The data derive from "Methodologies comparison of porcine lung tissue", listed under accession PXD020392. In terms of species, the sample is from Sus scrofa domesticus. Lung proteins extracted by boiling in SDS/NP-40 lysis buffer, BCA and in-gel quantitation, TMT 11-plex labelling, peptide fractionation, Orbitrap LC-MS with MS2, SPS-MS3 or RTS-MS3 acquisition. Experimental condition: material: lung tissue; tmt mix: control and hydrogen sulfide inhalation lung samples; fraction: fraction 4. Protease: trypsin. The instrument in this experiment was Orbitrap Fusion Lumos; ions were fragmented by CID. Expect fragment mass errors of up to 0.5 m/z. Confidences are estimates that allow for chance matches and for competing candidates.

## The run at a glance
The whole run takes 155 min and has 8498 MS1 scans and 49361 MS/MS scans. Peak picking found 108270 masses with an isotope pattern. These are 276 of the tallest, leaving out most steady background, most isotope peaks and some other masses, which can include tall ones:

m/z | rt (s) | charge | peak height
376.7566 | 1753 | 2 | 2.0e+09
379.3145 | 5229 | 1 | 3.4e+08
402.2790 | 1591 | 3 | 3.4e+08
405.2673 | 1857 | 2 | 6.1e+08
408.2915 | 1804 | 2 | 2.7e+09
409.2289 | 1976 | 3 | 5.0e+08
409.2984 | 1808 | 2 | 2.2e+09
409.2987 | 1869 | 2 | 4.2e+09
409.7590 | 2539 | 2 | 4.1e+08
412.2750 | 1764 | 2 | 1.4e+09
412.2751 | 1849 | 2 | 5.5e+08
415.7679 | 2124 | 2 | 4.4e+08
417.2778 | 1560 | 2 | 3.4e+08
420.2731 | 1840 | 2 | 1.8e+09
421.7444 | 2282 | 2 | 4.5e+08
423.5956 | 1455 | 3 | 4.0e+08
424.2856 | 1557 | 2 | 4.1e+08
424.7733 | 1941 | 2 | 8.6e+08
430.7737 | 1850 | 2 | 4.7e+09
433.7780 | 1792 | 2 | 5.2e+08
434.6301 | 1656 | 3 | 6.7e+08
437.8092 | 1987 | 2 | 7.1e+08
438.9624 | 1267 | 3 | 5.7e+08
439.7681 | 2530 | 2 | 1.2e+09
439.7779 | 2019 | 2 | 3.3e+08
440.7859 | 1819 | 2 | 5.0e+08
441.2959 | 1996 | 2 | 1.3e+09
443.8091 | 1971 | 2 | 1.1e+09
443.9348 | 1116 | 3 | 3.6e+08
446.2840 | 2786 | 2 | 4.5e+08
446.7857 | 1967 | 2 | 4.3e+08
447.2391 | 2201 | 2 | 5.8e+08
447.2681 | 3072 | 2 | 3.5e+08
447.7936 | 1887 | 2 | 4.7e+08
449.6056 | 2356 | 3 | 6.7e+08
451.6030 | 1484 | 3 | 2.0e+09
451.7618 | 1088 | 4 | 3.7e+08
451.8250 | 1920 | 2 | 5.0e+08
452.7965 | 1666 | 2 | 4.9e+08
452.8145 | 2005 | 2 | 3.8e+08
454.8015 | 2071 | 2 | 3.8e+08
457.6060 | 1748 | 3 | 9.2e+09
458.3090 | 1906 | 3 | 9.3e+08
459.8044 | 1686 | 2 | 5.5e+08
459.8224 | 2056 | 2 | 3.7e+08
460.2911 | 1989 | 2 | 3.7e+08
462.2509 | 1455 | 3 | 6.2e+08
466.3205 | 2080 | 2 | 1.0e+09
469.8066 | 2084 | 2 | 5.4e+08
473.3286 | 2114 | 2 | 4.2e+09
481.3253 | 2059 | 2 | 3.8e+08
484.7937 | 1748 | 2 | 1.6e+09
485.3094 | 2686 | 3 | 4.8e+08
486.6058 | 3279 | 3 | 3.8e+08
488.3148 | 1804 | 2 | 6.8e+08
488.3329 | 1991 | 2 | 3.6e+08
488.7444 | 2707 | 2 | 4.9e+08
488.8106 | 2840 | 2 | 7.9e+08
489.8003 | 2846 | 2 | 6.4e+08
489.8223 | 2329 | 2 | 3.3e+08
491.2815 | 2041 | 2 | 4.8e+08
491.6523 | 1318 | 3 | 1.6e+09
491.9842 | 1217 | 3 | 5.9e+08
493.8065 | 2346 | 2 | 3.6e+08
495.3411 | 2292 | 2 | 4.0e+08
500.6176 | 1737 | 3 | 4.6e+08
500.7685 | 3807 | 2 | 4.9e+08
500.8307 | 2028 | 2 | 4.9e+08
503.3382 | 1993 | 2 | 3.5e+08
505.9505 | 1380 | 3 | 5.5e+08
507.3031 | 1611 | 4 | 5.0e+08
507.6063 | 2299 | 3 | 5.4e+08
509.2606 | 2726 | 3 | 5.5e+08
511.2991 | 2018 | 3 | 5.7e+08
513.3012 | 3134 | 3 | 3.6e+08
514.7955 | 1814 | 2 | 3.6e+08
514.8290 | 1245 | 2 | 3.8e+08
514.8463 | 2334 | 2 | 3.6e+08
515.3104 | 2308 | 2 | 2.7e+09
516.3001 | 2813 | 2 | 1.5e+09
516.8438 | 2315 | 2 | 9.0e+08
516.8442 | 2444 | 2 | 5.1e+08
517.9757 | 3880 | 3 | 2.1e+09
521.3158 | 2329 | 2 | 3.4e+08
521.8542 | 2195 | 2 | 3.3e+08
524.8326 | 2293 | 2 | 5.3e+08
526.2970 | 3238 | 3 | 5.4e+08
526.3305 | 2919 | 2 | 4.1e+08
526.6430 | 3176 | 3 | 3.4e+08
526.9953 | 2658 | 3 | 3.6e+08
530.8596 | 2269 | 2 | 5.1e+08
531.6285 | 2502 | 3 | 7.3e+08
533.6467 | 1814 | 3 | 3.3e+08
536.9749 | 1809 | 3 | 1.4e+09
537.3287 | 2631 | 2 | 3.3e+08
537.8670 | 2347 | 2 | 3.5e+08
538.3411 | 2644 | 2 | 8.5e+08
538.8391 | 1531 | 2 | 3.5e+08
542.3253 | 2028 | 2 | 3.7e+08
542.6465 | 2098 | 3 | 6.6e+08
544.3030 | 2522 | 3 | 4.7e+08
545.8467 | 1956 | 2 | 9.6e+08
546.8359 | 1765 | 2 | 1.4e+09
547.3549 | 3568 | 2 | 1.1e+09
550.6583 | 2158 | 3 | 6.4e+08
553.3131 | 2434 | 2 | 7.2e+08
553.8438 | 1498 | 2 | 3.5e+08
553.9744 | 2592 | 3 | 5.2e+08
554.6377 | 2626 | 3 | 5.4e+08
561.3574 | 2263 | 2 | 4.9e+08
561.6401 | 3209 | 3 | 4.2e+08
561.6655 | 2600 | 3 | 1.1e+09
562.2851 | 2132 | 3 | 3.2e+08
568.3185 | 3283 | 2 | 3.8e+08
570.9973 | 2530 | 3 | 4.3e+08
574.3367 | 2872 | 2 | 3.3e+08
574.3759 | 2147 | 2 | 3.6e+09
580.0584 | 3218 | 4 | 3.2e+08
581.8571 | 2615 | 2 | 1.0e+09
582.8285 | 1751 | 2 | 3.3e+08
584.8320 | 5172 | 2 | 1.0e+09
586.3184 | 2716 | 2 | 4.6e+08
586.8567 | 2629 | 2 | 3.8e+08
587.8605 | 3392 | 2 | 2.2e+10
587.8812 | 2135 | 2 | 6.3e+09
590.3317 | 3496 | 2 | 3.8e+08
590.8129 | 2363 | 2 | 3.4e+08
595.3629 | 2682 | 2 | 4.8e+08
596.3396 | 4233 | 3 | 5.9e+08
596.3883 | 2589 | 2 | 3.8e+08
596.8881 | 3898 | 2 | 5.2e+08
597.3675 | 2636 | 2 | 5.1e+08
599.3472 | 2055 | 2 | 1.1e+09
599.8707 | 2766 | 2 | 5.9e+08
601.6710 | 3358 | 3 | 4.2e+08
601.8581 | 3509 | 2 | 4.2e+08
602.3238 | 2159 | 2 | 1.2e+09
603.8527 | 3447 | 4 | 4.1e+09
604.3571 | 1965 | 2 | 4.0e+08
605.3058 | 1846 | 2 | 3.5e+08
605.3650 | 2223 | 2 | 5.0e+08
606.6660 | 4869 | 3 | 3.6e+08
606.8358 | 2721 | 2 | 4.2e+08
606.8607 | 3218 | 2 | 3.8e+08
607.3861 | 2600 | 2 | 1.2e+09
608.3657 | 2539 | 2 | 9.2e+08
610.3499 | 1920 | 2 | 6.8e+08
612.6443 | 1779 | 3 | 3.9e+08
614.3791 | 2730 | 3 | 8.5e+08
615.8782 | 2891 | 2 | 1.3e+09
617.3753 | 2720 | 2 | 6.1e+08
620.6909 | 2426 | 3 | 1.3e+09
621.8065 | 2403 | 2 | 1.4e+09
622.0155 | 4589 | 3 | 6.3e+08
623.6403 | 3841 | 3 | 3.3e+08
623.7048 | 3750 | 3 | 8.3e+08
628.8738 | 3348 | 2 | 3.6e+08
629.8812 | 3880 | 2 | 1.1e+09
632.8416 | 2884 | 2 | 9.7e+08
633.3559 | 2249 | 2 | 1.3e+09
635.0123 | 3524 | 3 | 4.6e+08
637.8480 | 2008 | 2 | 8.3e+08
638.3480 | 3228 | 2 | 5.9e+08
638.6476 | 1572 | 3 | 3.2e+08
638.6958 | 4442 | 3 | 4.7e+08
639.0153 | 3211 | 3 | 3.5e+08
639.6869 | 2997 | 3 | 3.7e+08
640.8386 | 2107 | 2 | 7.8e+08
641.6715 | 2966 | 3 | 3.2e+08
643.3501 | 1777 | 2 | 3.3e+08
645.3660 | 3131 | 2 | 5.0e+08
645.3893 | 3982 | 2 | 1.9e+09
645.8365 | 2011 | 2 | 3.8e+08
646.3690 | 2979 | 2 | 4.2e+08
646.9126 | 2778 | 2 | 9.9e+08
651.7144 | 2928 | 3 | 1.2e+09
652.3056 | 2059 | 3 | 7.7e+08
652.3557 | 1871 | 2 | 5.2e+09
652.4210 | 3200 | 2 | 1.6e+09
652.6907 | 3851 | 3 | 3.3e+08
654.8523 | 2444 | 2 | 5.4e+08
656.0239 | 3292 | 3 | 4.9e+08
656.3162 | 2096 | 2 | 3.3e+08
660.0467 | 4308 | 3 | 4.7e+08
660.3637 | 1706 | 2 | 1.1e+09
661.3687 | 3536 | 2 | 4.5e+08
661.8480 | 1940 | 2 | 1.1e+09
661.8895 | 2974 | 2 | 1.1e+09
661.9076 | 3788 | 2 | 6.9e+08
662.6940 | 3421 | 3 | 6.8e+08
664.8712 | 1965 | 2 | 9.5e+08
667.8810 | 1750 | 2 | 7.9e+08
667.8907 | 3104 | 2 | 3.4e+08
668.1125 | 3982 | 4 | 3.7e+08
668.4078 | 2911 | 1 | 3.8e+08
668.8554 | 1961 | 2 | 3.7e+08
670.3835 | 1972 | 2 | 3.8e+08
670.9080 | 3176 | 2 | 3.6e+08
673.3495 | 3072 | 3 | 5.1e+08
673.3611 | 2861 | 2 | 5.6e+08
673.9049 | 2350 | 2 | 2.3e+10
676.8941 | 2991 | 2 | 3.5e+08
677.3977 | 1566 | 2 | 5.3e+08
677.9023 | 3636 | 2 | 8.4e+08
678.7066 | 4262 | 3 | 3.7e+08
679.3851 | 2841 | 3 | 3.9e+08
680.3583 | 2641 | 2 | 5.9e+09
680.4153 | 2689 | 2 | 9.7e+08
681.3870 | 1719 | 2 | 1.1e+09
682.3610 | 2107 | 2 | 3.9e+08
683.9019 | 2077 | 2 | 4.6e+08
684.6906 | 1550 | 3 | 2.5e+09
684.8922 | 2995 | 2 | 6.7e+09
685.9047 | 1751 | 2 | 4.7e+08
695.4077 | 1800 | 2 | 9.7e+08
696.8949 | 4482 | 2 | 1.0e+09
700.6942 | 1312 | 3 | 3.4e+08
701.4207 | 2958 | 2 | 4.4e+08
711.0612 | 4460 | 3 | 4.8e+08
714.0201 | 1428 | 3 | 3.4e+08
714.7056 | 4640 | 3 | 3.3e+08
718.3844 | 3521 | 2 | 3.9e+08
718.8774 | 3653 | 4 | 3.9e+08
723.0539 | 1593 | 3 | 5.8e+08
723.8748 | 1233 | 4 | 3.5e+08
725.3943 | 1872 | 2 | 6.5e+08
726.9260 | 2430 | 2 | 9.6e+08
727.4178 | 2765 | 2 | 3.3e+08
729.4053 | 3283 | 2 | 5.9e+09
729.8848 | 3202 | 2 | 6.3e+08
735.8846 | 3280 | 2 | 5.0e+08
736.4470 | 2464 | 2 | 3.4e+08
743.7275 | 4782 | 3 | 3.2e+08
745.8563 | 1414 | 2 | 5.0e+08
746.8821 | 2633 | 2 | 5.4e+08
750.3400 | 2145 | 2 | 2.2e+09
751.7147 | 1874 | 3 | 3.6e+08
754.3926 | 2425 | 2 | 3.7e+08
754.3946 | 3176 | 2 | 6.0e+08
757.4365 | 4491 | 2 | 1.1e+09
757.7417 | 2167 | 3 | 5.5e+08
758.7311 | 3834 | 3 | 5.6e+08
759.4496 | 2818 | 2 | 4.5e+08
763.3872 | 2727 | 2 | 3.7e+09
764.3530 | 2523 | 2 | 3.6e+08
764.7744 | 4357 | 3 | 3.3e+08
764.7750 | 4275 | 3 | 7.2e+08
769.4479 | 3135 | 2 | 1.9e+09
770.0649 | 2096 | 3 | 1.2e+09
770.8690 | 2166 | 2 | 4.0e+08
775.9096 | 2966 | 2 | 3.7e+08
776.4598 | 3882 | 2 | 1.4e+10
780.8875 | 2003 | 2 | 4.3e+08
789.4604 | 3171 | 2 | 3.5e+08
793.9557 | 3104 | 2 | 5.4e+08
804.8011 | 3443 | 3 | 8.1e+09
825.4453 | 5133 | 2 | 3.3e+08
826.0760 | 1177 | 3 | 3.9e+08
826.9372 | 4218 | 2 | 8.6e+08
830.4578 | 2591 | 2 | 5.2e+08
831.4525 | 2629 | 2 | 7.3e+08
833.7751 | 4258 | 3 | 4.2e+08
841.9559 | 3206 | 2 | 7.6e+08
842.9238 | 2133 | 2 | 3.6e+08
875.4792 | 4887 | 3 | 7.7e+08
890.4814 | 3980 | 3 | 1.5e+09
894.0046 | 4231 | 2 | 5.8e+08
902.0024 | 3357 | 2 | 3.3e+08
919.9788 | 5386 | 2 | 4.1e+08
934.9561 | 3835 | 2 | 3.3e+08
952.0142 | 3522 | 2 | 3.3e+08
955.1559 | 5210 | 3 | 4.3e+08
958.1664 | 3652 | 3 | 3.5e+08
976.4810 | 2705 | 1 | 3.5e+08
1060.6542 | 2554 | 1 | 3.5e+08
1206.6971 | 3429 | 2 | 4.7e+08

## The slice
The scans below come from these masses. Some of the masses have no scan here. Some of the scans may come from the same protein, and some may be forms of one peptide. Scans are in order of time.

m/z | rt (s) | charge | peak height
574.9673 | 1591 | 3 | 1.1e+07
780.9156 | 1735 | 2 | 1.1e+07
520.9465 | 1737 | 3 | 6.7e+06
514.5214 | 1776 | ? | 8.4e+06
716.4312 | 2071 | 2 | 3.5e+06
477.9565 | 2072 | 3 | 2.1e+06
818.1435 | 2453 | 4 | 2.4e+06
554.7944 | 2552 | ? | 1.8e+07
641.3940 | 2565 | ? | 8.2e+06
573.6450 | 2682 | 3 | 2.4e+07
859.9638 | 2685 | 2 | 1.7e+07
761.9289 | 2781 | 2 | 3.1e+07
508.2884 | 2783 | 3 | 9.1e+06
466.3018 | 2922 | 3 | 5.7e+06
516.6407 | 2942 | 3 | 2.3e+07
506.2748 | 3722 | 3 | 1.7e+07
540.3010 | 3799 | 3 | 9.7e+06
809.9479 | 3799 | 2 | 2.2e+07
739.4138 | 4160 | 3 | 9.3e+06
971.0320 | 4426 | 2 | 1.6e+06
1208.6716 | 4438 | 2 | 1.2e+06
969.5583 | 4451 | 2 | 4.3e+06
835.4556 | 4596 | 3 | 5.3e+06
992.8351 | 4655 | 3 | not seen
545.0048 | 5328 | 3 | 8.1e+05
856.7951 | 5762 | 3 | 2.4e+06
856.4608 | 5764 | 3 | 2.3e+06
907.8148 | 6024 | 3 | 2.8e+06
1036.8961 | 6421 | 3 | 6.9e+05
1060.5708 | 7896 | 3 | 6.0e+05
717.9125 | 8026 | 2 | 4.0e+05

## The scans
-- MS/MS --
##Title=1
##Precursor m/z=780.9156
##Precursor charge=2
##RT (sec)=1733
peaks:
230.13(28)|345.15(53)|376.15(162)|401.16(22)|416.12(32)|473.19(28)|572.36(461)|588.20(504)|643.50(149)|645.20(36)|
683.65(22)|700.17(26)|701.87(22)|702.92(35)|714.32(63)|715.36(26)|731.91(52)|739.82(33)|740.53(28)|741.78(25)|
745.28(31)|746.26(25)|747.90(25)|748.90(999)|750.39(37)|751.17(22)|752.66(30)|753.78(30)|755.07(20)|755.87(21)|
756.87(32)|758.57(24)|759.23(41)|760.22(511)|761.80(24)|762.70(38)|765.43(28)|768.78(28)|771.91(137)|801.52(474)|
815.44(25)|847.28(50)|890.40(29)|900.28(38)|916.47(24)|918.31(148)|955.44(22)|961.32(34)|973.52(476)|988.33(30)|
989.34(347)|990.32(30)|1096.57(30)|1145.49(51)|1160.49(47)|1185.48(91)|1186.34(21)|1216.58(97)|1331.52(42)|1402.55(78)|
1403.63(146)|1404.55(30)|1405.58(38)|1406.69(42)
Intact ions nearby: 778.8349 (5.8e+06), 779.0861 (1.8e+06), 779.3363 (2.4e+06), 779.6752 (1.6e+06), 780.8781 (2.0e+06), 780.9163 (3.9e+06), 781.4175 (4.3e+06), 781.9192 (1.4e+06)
Possible peptides:
- (tmt)-DAGDGDSAAPVK(tmt), secure
Explained peaks:
  345.15 b(1)
  376.15 y(1)
  401.16 y(6)^2
  416.12 b(2)
  473.19 b(3)
  572.36 y(3)
  588.20 b(4)
  643.50 y(4)
  645.20 b(5)
  714.32 y(5)
  715.36 y(5) isotope
  760.22 b(6)
  771.91 parent-H2O^2
  801.52 y(6)
  847.28 b(7)
  900.28 b(8)-H2O
  916.47 y(7)
  918.31 b(8)
  955.44 y(8)-H2O
  961.32 a(9)
  973.52 y(8)
  989.34 b(9)
  990.32 b(9) isotope
  1145.49 y(10)
  1185.48 b(11)
  1186.34 b(11) isotope
  1216.58 y(11)

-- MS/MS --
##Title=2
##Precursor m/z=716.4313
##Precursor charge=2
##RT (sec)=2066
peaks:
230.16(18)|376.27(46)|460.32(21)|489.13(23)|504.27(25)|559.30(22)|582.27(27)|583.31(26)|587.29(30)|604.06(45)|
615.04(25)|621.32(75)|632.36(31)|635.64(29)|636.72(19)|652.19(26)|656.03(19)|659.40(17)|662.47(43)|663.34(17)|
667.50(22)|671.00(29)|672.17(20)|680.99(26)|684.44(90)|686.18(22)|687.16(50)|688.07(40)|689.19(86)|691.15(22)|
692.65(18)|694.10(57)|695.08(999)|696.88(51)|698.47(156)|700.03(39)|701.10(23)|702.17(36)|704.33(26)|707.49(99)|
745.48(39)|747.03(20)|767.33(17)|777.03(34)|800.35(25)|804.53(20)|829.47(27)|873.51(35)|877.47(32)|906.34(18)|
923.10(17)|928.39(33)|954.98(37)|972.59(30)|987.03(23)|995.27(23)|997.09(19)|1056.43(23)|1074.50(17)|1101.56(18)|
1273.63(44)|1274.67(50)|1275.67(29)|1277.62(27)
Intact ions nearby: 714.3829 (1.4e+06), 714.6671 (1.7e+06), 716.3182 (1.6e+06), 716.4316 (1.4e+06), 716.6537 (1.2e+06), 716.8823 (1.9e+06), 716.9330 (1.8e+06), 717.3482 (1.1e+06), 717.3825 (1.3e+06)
Possible peptides:
- (tmt)-TEVQLQQK(tmt), probable
Explained peaks:
  376.27 y(1)
  460.32 b(2)
  504.27 y(2)
  559.30 b(3)
  632.36 y(3)
  707.49 parent-H2O^2
  745.48 y(4)
  800.35 b(5)
  873.51 y(5)
  928.39 b(6)
  972.59 y(6)
  1056.43 b(7)

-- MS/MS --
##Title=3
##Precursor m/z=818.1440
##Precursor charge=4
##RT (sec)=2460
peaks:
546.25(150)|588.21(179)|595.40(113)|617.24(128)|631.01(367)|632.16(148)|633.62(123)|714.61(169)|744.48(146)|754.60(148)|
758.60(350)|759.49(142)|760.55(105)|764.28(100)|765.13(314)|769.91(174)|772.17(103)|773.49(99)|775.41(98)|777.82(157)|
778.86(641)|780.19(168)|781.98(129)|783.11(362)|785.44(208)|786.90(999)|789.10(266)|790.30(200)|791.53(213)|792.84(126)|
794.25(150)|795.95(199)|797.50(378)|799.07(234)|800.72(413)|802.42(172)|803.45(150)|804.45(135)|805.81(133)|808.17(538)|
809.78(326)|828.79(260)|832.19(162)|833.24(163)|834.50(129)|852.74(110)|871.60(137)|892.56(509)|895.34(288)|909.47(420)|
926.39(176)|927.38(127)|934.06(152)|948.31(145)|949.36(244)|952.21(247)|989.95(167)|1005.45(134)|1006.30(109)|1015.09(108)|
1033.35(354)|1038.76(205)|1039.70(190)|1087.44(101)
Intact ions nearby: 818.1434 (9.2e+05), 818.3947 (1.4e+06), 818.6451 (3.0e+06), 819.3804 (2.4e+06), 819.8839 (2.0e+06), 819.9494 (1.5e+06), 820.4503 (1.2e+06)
Possible peptides:
- (tmt)-QDDEDK(tmt)APSAVPAIC(cam)QC(cam)HQDELER, secure
Explained peaks:
  546.25 y(4)
  588.21 b(3)
  631.01 b(7)^2
  758.60 b(10)^2
  780.19 y(12)^2
  808.17 b(11)^2
  926.39 y(7)
  927.38 y(7) isotope
  1005.45 y(17)^2

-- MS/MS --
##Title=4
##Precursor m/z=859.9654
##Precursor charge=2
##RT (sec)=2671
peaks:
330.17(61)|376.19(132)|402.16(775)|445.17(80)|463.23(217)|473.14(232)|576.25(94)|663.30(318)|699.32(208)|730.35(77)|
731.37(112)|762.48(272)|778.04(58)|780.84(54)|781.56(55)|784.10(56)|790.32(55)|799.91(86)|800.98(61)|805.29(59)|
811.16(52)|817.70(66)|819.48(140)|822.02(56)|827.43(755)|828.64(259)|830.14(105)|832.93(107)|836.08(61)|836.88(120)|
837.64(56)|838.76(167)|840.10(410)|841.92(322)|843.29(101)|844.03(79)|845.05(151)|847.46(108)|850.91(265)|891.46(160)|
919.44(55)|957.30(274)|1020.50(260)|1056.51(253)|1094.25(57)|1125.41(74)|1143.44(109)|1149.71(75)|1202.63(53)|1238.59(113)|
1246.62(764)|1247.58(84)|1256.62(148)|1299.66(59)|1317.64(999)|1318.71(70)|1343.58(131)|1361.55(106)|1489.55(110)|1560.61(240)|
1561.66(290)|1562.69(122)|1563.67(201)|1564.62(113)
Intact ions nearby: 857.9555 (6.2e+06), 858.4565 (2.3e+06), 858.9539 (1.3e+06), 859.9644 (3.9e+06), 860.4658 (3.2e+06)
Possible peptides:
- (tmt)-GDAPEEEVSLSK(tmt), secure
Explained peaks:
  376.19 y(1)
  402.16 b(2)
  463.23 y(2)
  473.14 b(3)
  576.25 y(3)
  663.30 y(4)
  699.32 b(5)
  762.48 y(5)
  850.91 parent-H2O^2
  891.46 y(6)
  957.30 b(7)
  1020.50 y(7)
  1056.51 b(8)
  1125.41 b(9)-H2O
  1143.44 b(9)
  1238.59 b(10)-H2O
  1246.62 y(9)
  1247.58 y(9) isotope
  1256.62 b(10)
  1299.66 y(10)-H2O
  1317.64 y(10)
  1318.71 y(10) isotope
  1343.58 b(11)

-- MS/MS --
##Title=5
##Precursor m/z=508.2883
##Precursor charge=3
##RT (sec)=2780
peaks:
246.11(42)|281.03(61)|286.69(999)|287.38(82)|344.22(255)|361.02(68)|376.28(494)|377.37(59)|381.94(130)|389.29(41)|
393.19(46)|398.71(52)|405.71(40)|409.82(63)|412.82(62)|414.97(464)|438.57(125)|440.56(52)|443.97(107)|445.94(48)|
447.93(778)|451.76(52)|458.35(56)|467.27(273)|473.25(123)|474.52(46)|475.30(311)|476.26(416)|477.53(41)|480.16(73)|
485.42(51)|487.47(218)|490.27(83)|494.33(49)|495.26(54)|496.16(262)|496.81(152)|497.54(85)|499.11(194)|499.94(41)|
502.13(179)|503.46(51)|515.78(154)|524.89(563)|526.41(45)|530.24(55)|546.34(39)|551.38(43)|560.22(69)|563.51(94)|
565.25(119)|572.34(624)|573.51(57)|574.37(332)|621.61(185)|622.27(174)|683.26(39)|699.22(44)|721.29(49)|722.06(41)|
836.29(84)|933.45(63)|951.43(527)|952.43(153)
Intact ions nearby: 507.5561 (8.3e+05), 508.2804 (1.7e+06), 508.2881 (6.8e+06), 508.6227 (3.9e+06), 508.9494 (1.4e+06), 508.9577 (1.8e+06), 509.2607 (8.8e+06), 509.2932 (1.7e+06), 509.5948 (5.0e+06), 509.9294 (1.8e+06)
Possible peptides:
- (tmt)-YLGGTDDPVK(tmt), secure
Explained peaks:
  286.69 y(3)^2
  344.22 y(4)^2
  376.28 y(1)
  377.37 y(1) isotope
  393.19 b(1)
  467.27 b(7)-H2O^2
  475.30 y(2)
  476.26 b(7)^2
  515.78 b(8)-H2O^2
  524.89 b(8)^2
  563.51 b(3)
  572.34 y(3)
  573.51 y(3) isotope
  574.37 b(9)^2
  721.29 b(5)
  836.29 b(6)
  933.45 b(7)-H2O
  951.43 b(7)
  952.43 b(7) isotope

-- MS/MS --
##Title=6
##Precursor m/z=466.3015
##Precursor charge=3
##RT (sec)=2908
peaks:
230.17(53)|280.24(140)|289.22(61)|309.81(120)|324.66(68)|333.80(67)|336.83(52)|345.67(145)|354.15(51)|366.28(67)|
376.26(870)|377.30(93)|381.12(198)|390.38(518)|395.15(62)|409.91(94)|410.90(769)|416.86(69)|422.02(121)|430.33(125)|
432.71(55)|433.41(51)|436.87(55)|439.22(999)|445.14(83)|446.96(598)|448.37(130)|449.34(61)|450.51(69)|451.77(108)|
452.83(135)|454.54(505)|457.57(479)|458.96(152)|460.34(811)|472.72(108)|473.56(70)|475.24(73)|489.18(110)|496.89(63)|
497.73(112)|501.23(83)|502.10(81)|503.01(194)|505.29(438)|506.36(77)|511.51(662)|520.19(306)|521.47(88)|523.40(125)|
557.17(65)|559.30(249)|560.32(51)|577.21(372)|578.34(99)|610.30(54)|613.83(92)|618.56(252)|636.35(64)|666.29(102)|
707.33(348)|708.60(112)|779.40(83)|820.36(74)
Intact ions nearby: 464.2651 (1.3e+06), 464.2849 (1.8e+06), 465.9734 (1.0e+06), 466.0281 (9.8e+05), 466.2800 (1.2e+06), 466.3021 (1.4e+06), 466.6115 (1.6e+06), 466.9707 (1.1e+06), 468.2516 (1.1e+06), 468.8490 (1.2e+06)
Possible peptides:
- (tmt)-HLSVILEK(tmt), probable
Explained peaks:
  309.81 y(3)^2
  333.80 b(4)^2
  366.28 y(4)^2
  376.26 y(1)
  377.30 y(1) isotope
  390.38 b(5)^2
  446.96 b(6)^2
  460.34 parent-H2O^3
  505.29 y(2)
  506.36 y(2) isotope
  511.51 b(7)^2
  618.56 y(3)
  666.29 b(4)
  779.40 b(5)

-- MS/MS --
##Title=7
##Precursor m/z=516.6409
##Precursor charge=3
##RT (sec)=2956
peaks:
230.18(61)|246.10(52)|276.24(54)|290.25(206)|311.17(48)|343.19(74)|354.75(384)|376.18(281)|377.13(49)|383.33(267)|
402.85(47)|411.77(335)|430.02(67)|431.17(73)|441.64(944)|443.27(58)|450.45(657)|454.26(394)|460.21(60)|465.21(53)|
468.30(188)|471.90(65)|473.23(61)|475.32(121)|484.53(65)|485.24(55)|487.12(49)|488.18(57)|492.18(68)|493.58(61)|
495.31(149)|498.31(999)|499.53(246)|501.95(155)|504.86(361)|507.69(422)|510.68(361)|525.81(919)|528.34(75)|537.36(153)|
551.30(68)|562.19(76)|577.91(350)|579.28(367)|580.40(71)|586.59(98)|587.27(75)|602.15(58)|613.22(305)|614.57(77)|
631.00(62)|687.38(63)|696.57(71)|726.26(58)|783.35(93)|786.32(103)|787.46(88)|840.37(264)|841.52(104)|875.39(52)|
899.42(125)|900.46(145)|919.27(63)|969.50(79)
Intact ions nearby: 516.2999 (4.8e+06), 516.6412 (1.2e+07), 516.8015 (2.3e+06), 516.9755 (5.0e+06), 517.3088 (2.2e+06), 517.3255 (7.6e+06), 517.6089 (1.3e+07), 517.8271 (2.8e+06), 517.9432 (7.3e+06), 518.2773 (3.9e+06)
Possible peptides:
- (tmt)-IVHEGGIDPILR, secure
Explained peaks:
  290.25 b(3)^2
  343.19 b(1)
  354.75 b(4)^2 or y(6)-H2O^2
  411.77 b(6)^2
  468.30 b(7)^2
  485.24 y(9)^2
  498.31 y(4)
  510.68 parent-H2O^3
  525.81 b(8)^2
  551.30 a(3)
  579.28 b(3)
  580.40 b(3) isotope
  613.22 y(5)
  631.00 b(10)^2
  687.38 b(11)^2
  726.26 y(6)
  783.35 y(7)
  840.37 y(8)
  841.52 y(8) isotope
  969.50 y(9)

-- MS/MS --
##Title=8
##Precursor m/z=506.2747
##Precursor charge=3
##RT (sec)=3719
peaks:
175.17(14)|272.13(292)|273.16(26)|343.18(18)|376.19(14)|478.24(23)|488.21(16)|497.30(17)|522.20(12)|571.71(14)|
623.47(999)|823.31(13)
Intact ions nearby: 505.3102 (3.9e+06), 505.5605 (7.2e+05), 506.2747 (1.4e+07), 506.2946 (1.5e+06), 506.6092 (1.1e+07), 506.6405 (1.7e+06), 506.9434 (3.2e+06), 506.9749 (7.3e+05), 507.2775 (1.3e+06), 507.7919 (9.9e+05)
Possible peptides:
- (tmt)-FFALDLHGDPR, probable
Explained peaks:
  272.13 y(2)
  623.47 b(9)^2

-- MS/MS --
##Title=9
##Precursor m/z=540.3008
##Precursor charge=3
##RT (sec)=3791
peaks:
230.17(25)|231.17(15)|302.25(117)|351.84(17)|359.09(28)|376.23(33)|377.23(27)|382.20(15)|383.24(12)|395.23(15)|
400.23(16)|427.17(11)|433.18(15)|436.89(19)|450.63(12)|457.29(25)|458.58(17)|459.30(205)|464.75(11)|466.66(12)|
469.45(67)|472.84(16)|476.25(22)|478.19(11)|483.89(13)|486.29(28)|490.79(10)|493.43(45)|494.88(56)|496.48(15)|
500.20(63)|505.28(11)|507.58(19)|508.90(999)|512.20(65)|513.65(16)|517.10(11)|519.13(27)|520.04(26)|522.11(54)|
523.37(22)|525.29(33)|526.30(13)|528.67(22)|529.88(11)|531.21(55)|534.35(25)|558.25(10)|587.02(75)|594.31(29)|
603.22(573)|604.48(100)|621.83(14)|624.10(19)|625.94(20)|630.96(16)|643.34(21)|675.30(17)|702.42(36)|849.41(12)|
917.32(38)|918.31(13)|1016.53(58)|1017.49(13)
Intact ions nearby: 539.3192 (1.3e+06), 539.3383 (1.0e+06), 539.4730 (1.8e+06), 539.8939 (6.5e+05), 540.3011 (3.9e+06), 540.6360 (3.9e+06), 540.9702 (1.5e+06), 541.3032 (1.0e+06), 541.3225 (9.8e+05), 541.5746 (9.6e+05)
Possible peptides:
- (tmt)-NFLANQVPFPSR, secure
Explained peaks:
  302.25 y(5)^2
  359.09 y(3)
  459.30 b(6)^2
  508.90 b(7)^2
  534.35 parent-H2O^3
  603.22 y(5)
  604.48 b(3)
  702.42 y(6)
  917.32 b(6)
  918.31 b(6) isotope
  1016.53 b(7)
  1017.49 b(7) isotope

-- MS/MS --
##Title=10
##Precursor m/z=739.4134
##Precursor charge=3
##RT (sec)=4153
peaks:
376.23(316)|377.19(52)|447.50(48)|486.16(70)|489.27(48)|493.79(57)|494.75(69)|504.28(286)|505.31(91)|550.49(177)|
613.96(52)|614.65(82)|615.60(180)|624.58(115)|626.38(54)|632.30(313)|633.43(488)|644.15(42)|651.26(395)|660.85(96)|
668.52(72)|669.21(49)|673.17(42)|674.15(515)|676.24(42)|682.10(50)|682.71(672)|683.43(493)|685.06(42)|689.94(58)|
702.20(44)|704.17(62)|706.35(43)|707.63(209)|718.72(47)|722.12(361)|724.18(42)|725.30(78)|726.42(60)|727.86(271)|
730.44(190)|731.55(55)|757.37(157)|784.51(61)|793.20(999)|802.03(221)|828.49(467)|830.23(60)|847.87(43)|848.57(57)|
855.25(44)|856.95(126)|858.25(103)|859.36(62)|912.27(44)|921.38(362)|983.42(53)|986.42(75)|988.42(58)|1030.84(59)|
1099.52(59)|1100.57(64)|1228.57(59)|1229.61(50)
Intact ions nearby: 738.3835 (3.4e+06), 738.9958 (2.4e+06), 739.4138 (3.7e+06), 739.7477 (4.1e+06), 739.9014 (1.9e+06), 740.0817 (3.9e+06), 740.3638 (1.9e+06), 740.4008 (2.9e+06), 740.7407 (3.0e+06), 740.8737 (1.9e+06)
Possible peptides:
- (tmt)-SAQTIQQLEDQLQQK(tmt), secure
Explained peaks:
  376.23 y(1)
  377.19 y(1) isotope
  493.79 b(7)^2
  494.75 y(6)^2
  504.28 y(2)
  505.31 y(2) isotope
  550.49 b(8)^2 or y(7)-H2O^2
  614.65 b(9)^2
  615.60 y(8)^2
  632.30 y(3)
  727.86 b(11)-H2O^2 or b(11)-NH3^2
  730.44 b(5)
  731.55 b(5) isotope
  793.20 b(12)^2
  847.87 b(13)-H2O^2
  856.95 b(13)^2
  921.38 b(14)^2
  986.42 b(7)
  988.42 y(6)
  1100.57 y(7)-NH3
  1228.57 b(9)
  1229.61 b(9) isotope

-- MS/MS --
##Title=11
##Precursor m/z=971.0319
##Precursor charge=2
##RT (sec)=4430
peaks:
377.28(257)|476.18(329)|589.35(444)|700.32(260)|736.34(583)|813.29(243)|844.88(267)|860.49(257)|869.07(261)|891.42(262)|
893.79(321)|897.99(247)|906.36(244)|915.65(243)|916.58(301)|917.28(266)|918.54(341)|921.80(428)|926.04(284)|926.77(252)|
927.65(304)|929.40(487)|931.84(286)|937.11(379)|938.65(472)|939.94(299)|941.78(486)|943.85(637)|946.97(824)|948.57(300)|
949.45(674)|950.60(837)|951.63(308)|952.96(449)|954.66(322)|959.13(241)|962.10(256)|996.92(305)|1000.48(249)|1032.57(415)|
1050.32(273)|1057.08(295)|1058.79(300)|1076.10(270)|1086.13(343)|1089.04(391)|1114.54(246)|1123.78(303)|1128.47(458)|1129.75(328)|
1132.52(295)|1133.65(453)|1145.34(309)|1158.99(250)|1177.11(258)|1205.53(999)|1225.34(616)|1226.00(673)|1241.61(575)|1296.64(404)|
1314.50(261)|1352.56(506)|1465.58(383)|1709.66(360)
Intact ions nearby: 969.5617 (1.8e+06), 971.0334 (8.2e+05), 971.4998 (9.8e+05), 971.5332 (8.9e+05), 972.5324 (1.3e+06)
Possible peptides:
- (tmt)-FVIFPNEVETC(cam)K(tmt), probable
Explained peaks:
  377.28 b(1)
  476.18 b(2)
  589.35 b(3)
  736.34 b(4)
  962.10 parent-H2O^2
  1205.53 y(8)
  1352.56 y(9)
  1465.58 y(10)

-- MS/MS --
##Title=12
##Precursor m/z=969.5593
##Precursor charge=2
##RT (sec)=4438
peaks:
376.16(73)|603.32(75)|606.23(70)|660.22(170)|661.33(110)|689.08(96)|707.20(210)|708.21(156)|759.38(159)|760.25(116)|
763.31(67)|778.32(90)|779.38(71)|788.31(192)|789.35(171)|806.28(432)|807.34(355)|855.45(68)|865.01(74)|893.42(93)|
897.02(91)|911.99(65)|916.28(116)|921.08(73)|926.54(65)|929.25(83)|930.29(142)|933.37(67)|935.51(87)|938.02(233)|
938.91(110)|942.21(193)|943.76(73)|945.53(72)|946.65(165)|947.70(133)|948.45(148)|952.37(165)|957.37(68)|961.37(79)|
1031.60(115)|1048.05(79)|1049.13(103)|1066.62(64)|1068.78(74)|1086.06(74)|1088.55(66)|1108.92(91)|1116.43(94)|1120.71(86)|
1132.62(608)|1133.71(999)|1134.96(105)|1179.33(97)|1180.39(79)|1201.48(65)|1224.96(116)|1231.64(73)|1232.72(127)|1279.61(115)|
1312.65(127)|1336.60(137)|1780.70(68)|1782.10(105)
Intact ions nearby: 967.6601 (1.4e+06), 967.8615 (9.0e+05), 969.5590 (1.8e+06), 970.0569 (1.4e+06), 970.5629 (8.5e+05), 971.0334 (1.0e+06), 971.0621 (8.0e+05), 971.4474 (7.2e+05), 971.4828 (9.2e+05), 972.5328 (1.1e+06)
Possible peptides:
- (tmt)-DFNTVPYIVGINK(tmt), secure
Explained peaks:
  376.16 y(1)
  603.32 y(3)
  606.23 b(3)
  660.22 y(4)
  707.20 b(4)
  759.38 y(5)
  778.32 a(5)
  788.31 b(5)-H2O
  806.28 b(5)
  855.45 y(6)-NH3
  1066.62 b(7)
  1132.62 y(8)
  1231.64 y(9)

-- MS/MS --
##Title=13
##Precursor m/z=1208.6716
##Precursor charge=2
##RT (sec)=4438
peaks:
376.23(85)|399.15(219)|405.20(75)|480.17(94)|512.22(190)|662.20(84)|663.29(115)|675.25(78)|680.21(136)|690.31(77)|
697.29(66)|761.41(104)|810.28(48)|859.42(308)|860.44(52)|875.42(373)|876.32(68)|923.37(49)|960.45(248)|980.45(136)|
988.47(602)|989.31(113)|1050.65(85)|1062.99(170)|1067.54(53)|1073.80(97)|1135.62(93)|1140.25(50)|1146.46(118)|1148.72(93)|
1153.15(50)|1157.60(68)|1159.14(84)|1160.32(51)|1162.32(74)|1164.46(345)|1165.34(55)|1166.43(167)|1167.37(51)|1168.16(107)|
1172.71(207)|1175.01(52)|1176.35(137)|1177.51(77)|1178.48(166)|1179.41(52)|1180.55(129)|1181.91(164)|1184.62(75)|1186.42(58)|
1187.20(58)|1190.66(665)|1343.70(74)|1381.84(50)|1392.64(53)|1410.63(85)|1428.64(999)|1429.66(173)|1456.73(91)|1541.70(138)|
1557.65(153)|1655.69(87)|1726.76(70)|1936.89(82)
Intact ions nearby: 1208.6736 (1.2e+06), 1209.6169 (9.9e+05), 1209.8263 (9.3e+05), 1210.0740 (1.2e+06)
Possible peptides:
- (tmt)-SYPIANIPEELTPVATDK(tmt), secure
Explained peaks:
  376.23 y(1)
  480.17 b(2)
  663.29 y(4)
  690.31 b(4)
  761.41 b(5)
  859.42 y(6)
  860.44 y(6) isotope
  875.42 b(6)
  876.32 b(6) isotope
  960.45 y(7)
  988.47 b(7)
  989.31 b(7) isotope
  1050.65 y(17)^2
  1067.54 b(8)-H2O
  1184.62 y(9)-H2O
  1343.70 b(10)
  1410.63 y(11)-H2O
  1428.64 y(11)
  1429.66 y(11) isotope
  1456.73 b(11)
  1541.70 y(12)
  1557.65 b(12)
  1655.69 y(13)
  1726.76 y(14)
  1936.89 y(16)

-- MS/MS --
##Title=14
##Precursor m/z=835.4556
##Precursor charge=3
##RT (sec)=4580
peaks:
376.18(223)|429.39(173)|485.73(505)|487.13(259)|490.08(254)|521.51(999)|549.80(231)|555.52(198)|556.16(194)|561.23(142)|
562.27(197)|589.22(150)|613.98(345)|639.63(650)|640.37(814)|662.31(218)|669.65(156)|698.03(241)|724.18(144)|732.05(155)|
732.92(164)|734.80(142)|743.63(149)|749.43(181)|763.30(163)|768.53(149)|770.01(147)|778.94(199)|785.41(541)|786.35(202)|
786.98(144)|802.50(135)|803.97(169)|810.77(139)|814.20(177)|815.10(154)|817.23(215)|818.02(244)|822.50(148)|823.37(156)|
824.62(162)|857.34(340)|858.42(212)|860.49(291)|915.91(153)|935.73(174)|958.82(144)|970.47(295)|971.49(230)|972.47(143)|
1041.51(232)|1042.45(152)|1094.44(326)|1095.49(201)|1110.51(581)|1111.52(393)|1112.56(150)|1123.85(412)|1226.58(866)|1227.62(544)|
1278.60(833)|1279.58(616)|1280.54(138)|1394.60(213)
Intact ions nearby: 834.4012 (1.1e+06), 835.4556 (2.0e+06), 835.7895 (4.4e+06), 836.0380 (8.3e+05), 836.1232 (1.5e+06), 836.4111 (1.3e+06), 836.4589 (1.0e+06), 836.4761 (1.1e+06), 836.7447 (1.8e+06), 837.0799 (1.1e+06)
Possible peptides:
- (tmt)-VGTLEQLAGQPAPDLPVVGEER, probable
Explained peaks:
  485.73 b(7)^2
  487.13 b(3)
  490.08 y(4)
  589.22 y(5)
  613.98 b(10)^2
  639.63 y(12)^2
  662.31 b(11)^2
  698.03 b(12)^2
  785.41 y(7)
  786.35 y(7) isotope
  803.97 b(14)^2
  824.62 y(16)^2
  857.34 b(6)
  858.42 b(6) isotope
  860.49 b(15)^2
  970.47 b(7)
  971.49 b(7) isotope
  1041.51 b(8)
  1042.45 b(8) isotope
  1110.51 y(10)
  1111.52 y(10) isotope
  1226.58 b(10)
  1227.62 b(10) isotope
  1278.60 y(12)
  1279.58 y(12) isotope
  1394.60 b(12)

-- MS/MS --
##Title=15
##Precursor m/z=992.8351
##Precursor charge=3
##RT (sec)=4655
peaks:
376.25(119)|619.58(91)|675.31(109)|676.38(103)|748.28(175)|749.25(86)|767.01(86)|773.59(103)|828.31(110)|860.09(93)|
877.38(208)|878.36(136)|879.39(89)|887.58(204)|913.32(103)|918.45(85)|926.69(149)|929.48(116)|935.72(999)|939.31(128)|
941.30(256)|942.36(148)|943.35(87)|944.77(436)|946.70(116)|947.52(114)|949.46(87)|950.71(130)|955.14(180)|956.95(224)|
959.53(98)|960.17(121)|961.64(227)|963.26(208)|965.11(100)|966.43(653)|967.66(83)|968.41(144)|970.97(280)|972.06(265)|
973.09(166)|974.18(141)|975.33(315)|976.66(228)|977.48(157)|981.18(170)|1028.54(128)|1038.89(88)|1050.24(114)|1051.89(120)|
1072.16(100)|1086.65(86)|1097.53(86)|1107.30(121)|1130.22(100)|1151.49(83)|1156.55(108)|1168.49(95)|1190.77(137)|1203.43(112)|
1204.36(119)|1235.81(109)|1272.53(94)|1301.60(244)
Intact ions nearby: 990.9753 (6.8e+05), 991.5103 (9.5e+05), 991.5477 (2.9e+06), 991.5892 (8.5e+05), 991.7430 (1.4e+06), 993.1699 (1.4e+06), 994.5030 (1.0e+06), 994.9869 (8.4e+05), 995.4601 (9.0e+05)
Possible peptides:
- (tmt)-ELENLLSQEEEENTVLEEENK(tmt), probable
Explained peaks:
  376.25 y(1)
  748.28 y(4)
  749.25 y(4) isotope
  828.31 b(5)
  877.38 y(5)
  878.36 y(5) isotope
  935.72 b(14)-H2O^2
  941.30 b(6)
  942.36 b(6) isotope
  944.77 b(14)^2
  966.43 y(14)-NH3^2 or y(14)-H2O^2
  975.33 y(14)^2
  1028.54 b(7)
  1156.55 b(8)

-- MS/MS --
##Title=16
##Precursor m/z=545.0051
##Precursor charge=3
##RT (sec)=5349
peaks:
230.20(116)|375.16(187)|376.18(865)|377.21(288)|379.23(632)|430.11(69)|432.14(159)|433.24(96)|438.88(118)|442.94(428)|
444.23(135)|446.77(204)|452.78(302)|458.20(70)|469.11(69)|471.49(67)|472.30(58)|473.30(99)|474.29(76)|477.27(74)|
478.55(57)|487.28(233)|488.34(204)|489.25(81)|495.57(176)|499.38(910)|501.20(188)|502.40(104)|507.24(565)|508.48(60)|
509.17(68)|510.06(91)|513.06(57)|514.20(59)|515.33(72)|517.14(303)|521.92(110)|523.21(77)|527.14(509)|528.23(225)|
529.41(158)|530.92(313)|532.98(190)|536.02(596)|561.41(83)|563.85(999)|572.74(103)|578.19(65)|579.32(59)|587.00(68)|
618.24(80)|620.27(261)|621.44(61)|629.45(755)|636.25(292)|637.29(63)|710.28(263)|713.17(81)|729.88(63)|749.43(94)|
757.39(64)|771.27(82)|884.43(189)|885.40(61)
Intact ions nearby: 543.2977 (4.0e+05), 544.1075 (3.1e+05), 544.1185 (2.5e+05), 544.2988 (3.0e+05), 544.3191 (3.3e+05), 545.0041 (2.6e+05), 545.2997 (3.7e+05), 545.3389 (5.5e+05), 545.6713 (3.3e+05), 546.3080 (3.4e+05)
Possible peptides:
- (tmt)-ELSVLLLEMK(tmt), secure
Explained peaks:
  375.16 y(4)^2
  376.18 y(1)
  377.21 y(1) isotope
  432.14 y(5)^2
  442.94 b(6)^2
  444.23 a(2)
  499.38 b(7)^2
  507.24 y(2)
  563.85 b(8)^2
  618.24 y(3)-H2O
  620.27 b(9)-H2O^2
  629.45 b(9)^2
  636.25 y(3)
  637.29 y(3) isotope
  749.43 y(4)
  771.27 b(5)
  884.43 b(6)
  885.40 b(6) isotope

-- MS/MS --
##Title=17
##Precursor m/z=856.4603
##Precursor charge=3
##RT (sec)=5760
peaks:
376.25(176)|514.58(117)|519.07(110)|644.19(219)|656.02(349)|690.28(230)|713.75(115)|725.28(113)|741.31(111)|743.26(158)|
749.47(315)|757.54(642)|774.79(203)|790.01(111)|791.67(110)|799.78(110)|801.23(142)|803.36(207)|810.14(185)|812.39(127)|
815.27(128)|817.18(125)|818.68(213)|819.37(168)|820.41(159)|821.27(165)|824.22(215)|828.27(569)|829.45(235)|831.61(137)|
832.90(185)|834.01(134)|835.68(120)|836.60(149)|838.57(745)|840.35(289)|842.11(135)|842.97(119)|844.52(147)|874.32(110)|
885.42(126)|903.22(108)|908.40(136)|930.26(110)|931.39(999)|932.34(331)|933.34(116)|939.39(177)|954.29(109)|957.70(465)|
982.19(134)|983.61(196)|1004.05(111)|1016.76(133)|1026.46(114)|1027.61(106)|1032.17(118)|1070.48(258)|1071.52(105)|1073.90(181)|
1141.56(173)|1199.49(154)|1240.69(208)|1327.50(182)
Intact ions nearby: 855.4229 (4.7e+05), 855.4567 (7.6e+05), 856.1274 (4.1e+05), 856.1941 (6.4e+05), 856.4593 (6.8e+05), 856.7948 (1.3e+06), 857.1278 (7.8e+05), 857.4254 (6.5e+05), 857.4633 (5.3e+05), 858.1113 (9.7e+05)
Possible peptides:
- (tmt)-LESMLQPLVQELEATHSSLGR, secure
Explained peaks:
  519.07 y(5)
  656.02 y(6)
  690.28 b(4)
  713.75 y(13)^2
  749.47 b(11)^2
  757.54 y(7)
  803.36 b(5)
  828.27 y(8)
  829.45 y(8) isotope
  931.39 b(6)
  932.34 b(6) isotope
  939.39 y(17)^2 or y(9)-H2O
  957.70 y(9)
  1070.48 y(10)
  1071.52 y(10) isotope
  1141.56 b(8)
  1199.49 y(11)
  1240.69 b(9)
  1327.50 y(12)

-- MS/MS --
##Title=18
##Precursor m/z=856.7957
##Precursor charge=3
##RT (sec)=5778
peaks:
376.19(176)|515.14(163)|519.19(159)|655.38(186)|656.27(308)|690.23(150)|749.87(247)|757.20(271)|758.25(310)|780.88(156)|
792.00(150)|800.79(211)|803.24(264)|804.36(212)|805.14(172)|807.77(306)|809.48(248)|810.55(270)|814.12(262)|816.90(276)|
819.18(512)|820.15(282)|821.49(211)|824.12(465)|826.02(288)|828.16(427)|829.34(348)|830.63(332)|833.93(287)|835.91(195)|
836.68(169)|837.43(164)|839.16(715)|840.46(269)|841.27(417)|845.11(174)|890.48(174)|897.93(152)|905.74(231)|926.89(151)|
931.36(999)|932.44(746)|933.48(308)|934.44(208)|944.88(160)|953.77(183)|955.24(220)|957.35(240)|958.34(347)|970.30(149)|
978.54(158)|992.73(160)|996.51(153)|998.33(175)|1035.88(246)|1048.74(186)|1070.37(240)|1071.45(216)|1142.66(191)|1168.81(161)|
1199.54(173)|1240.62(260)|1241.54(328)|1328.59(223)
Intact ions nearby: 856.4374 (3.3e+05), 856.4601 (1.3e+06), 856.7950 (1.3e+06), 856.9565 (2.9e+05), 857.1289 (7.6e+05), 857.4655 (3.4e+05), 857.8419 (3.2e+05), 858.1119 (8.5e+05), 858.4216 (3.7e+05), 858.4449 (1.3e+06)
Possible peptides:
- (tmt)-LESMLQPLVQELEATHSSLGR via the M+1 peak, secure
Explained peaks:
  519.19 y(5)
  656.27 y(6)
  690.23 b(4)
  757.20 y(7)
  803.24 b(5)
  819.18 y(15)^2
  828.16 y(8)
  905.74 b(14)^2
  931.36 b(6)
  932.44 b(6) isotope
  957.35 y(9)
  1048.74 y(19)^2
  1070.37 y(10)
  1168.81 b(19)^2
  1199.54 y(11)
  1240.62 b(9)

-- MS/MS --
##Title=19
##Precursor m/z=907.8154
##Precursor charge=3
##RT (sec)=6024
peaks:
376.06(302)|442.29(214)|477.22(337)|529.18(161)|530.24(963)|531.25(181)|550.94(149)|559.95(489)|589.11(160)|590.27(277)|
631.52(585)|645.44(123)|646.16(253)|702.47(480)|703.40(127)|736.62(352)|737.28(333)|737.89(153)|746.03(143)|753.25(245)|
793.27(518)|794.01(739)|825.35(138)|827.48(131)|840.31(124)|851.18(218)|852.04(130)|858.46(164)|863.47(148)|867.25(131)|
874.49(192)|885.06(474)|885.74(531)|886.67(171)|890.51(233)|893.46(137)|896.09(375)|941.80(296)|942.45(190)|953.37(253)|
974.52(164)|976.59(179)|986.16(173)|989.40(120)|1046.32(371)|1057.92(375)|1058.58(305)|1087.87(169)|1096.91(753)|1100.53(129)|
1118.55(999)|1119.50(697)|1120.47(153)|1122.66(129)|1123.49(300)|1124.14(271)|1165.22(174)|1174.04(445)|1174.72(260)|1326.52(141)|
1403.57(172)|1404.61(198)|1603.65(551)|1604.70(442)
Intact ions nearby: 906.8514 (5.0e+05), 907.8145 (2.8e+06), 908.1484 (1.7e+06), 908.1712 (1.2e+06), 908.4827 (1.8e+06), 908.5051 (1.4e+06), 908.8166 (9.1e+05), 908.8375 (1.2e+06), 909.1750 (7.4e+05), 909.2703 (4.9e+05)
Possible peptides:
- (tmt)-WLPAEYEDGLSLPFGWTPGK(tmt), probable
Explained peaks:
  376.06 y(1)
  529.18 b(2)
  530.24 y(3)
  531.25 y(3) isotope
  559.95 y(8)^2 or b(7)^2
  631.52 y(4)
  702.47 b(10)^2
  746.03 b(11)^2
  793.27 b(12)-H2O^2 or y(13)-H2O^2
  851.18 b(13)^2
  867.25 y(14)^2
  874.49 y(6)
  953.37 b(15)^2
  989.40 b(6)
  1046.32 b(16)^2
  1096.91 y(18)^2 or b(17)^2
  1100.53 y(8)-H2O or b(7)-H2O
  1118.55 y(8)
  1119.50 y(8) isotope
  1174.04 b(19)^2
  1403.57 b(10)
  1603.65 b(12) or y(13)

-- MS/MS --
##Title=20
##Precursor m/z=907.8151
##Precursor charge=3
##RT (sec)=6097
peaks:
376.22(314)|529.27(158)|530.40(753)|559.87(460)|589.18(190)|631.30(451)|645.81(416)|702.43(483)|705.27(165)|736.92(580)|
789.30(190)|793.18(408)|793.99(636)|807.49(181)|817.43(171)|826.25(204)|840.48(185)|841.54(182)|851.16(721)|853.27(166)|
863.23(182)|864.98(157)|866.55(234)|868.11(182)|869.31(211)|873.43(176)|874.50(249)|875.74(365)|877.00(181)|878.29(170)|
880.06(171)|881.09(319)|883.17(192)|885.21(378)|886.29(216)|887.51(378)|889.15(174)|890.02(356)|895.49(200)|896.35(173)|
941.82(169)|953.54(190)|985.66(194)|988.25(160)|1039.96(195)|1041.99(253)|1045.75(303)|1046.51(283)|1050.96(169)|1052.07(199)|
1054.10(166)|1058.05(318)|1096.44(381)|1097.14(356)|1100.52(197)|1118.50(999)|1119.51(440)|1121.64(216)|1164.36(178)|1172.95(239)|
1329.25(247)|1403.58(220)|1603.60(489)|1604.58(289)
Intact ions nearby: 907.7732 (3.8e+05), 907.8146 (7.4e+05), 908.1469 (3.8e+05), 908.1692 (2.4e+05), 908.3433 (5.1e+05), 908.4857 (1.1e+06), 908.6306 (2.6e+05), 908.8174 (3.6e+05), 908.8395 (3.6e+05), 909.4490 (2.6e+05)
Same precursor as scan 19. Recurring here: that scan's b(2), b(10), b(10)^2, b(13)^2, y(1), y(3), y(4) and y(6).
Possible peptides:
- (tmt)-WLPAEYEDGLSLPFGWTPGK(tmt), secure
Explained peaks:
  376.22 y(1)
  529.27 b(2)
  530.40 y(3)
  559.87 y(8)^2 or b(7)^2
  631.30 y(4)
  702.43 b(10)^2
  736.92 b(11)-H2O^2
  817.43 y(5)
  826.25 b(5)
  851.16 b(13)^2
  874.50 y(6)
  1045.75 b(16)^2
  1096.44 b(17)^2
  1097.14 y(18)^2
  1100.52 b(7)-H2O or y(8)-H2O
  1118.50 y(8) or b(7)
  1403.58 b(10)
  1603.60 b(12) or y(13)

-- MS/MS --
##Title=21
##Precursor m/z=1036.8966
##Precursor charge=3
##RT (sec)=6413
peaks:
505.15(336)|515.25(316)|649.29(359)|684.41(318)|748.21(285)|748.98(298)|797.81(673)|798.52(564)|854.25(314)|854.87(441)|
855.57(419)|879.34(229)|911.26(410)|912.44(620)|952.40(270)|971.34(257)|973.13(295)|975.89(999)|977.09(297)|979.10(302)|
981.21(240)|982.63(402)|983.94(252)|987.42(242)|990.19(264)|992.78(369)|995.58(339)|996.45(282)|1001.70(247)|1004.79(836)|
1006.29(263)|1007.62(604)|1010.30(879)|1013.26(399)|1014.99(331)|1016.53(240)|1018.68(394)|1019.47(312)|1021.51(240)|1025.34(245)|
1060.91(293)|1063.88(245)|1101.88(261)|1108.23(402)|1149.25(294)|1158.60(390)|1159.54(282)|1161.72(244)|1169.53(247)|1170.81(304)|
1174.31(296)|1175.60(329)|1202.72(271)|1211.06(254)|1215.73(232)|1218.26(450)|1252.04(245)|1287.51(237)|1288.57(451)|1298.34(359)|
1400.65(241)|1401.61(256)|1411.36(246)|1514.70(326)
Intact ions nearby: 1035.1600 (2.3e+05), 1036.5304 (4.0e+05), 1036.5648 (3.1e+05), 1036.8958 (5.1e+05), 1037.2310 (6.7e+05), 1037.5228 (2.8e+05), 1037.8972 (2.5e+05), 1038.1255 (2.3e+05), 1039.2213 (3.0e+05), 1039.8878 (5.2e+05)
Possible peptides:
- (tmt)-LGDPAEYAHLAQVIIENPFLNGEVIR via the M+1 peak, uncertain
- (tmt)-LGDPAEYAHLAQVIIENPFLN(deam)GEVIR, outside chance
Explained peaks for the first candidate:
  515.25 b(3)
  684.41 b(11)^2
  797.81 b(13)^2
  854.87 b(14)^2
  911.26 b(15)^2
  975.89 b(16)^2
  1158.60 y(10)
  1159.54 y(10) isotope
  1211.06 b(20)^2
  1287.51 y(11)
  1400.65 y(12)

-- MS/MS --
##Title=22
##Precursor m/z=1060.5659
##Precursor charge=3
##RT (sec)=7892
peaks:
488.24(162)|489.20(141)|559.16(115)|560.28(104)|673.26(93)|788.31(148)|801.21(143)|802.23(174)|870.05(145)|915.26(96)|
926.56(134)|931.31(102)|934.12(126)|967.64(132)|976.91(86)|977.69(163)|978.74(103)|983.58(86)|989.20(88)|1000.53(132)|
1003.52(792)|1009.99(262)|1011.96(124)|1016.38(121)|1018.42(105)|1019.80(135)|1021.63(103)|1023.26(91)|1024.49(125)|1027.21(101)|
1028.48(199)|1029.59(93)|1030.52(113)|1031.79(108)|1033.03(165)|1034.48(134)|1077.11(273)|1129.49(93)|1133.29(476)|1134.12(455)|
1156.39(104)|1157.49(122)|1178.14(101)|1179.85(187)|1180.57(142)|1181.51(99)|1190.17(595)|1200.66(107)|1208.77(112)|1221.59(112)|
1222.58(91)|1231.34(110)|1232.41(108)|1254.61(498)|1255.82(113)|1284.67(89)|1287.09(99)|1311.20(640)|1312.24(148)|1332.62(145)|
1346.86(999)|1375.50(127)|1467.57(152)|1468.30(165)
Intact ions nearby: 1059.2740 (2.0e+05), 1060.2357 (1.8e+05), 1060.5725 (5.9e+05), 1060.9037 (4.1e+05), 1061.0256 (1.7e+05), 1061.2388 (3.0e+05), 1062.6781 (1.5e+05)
Possible peptides:
- (tmt)-VGAGAPVYM(ox)AAVLEYLTAEILELAGN(deam)AAR, outside chance
Explained peaks:
  673.26 y(7)
  802.23 y(8)
  915.26 y(9)
  967.64 b(17)-H2O^2
  1011.96 b(18)^2
  1028.48 y(10)
  1029.59 y(10) isotope
  1133.29 b(20)^2
  1157.49 y(11)
  1254.61 b(22)^2
  1311.20 b(23)^2
  1332.62 b(12)

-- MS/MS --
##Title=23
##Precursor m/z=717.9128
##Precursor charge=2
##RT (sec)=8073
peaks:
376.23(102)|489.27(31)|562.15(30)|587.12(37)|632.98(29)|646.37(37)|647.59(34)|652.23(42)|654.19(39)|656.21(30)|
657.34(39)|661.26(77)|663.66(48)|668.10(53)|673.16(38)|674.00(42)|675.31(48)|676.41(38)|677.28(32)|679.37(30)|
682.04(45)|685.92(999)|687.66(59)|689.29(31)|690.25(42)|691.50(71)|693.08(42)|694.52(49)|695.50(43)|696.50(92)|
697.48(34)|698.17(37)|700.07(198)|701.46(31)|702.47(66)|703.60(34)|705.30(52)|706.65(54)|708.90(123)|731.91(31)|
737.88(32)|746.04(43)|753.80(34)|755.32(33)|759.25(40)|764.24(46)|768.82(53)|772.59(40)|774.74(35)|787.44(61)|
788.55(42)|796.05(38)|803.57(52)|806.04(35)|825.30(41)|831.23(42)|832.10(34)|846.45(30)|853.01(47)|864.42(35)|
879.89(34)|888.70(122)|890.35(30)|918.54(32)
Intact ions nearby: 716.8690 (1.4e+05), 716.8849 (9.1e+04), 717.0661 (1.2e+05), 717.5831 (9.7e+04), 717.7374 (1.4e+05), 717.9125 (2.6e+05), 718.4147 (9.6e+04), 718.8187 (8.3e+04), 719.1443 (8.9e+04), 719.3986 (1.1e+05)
Possible peptides:
- (tmt)-DAGGSLTEVK(tmt), uncertain
Explained peaks:
  376.23 y(1)
  708.90 parent-H2O^2
  888.70 y(6)-NH3

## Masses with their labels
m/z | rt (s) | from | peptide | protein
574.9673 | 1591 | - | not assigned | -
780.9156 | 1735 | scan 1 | (tmt)-DAGDGDSAAPVK(tmt) | GOLGB1
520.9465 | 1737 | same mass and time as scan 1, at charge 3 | (tmt)-DAGDGDSAAPVK(tmt) | GOLGB1
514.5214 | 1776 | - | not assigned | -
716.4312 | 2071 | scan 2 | (tmt)-TEVQLQQK(tmt) | GOLGB1
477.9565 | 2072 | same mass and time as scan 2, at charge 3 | (tmt)-TEVQLQQK(tmt) | GOLGB1
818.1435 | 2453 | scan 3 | (tmt)-QDDEDK(tmt)APSAVPAIC(cam)QC(cam)HQDELER | GOLGB1
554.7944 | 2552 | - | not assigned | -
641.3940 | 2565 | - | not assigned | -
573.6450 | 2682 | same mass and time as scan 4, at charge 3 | (tmt)-GDAPEEEVSLSK(tmt) | Liver carboxylesterase (Q29550)
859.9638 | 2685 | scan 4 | (tmt)-GDAPEEEVSLSK(tmt) | Liver carboxylesterase (Q29550)
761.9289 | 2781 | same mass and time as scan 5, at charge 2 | (tmt)-YLGGTDDPVK(tmt) | Liver carboxylesterase (Q29550)
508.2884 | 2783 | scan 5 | (tmt)-YLGGTDDPVK(tmt) | Liver carboxylesterase (Q29550)
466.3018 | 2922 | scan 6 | (tmt)-HLSVILEK(tmt) | GOLGB1
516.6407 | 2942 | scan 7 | (tmt)-IVHEGGIDPILR | Eosinophil peroxidase (A0A8D1WE73)
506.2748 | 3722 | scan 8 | (tmt)-FFALDLHGDPR | a variant or close relative of Liver carboxylesterase (Q29550)
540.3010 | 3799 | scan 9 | (tmt)-NFLANQVPFPSR | HSD17B10
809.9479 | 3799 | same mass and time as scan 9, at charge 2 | (tmt)-NFLANQVPFPSR | HSD17B10
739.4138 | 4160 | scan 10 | (tmt)-SAQTIQQLEDQLQQK(tmt) | GOLGB1
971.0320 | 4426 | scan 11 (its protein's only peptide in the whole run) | (tmt)-FVIFPNEVETC(cam)K(tmt) | Karyopherin subunit alpha 1 (A0A8D1SJB8) (rests on one peptide)
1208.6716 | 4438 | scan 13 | (tmt)-SYPIANIPEELTPVATDK(tmt) | Liver carboxylesterase (Q29550)
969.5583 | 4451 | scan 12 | (tmt)-DFNTVPYIVGINK(tmt) | Liver carboxylesterase (Q29550)
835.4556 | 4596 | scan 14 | (tmt)-VGTLEQLAGQPAPDLPVVGEER | FYCO1
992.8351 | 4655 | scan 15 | (tmt)-ELENLLSQEEEENTVLEEENK(tmt) | GOLGB1
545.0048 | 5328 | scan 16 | (tmt)-ELSVLLLEMK(tmt) | GOLGB1
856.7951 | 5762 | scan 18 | (tmt)-LESMLQPLVQELEATHSSLGR via the M+1 peak | FYCO1
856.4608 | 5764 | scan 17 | (tmt)-LESMLQPLVQELEATHSSLGR | FYCO1
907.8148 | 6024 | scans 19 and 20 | (tmt)-WLPAEYEDGLSLPFGWTPGK(tmt) | Eosinophil peroxidase (A0A8D1WE73)
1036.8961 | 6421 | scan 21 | (tmt)-LGDPAEYAHLAQVIIENPFLNGEVIR via the M+1 peak (uncertain) | HSD17B10, if the peptide is right
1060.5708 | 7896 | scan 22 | (tmt)-VGAGAPVYM(ox)AAVLEYLTAEILELAGN(deam)AAR (only a guess) | Histone H2A (A0A8D0T2A3), if the peptide is right
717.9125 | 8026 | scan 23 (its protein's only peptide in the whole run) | (tmt)-DAGGSLTEVK(tmt) (uncertain) | MSANTD4, if the peptide is right (rests on one peptide)

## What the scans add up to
- Scans 1, 2, 3, 6, 10, 15 and 16: 7 peptides of Golgin B1 (GOLGB1, A0A0B8RVV9). These scans cover residues 379-393, 523-532, 631-654, 1097-1108, 2237-2244, 2379-2399 and 2454-2461 of its 3231 residues.
- Scans 4, 5, 8, 12 and 13: 5 peptides of Liver carboxylesterase (Q29550) or of its close relatives.
- Scans 7, 19 and 20: 2 peptides of Eosinophil peroxidase (A0A8D1WE73). These scans cover residues 171-190 and 510-521 of its 711 residues.
- Scans 14, 17 and 18: 2 peptides of FYVE and coiled-coil domain-containing protein 1 (FYCO1, A0A8D1HG04). These scans cover residues 341-361 and 551-572 of its 1473 residues.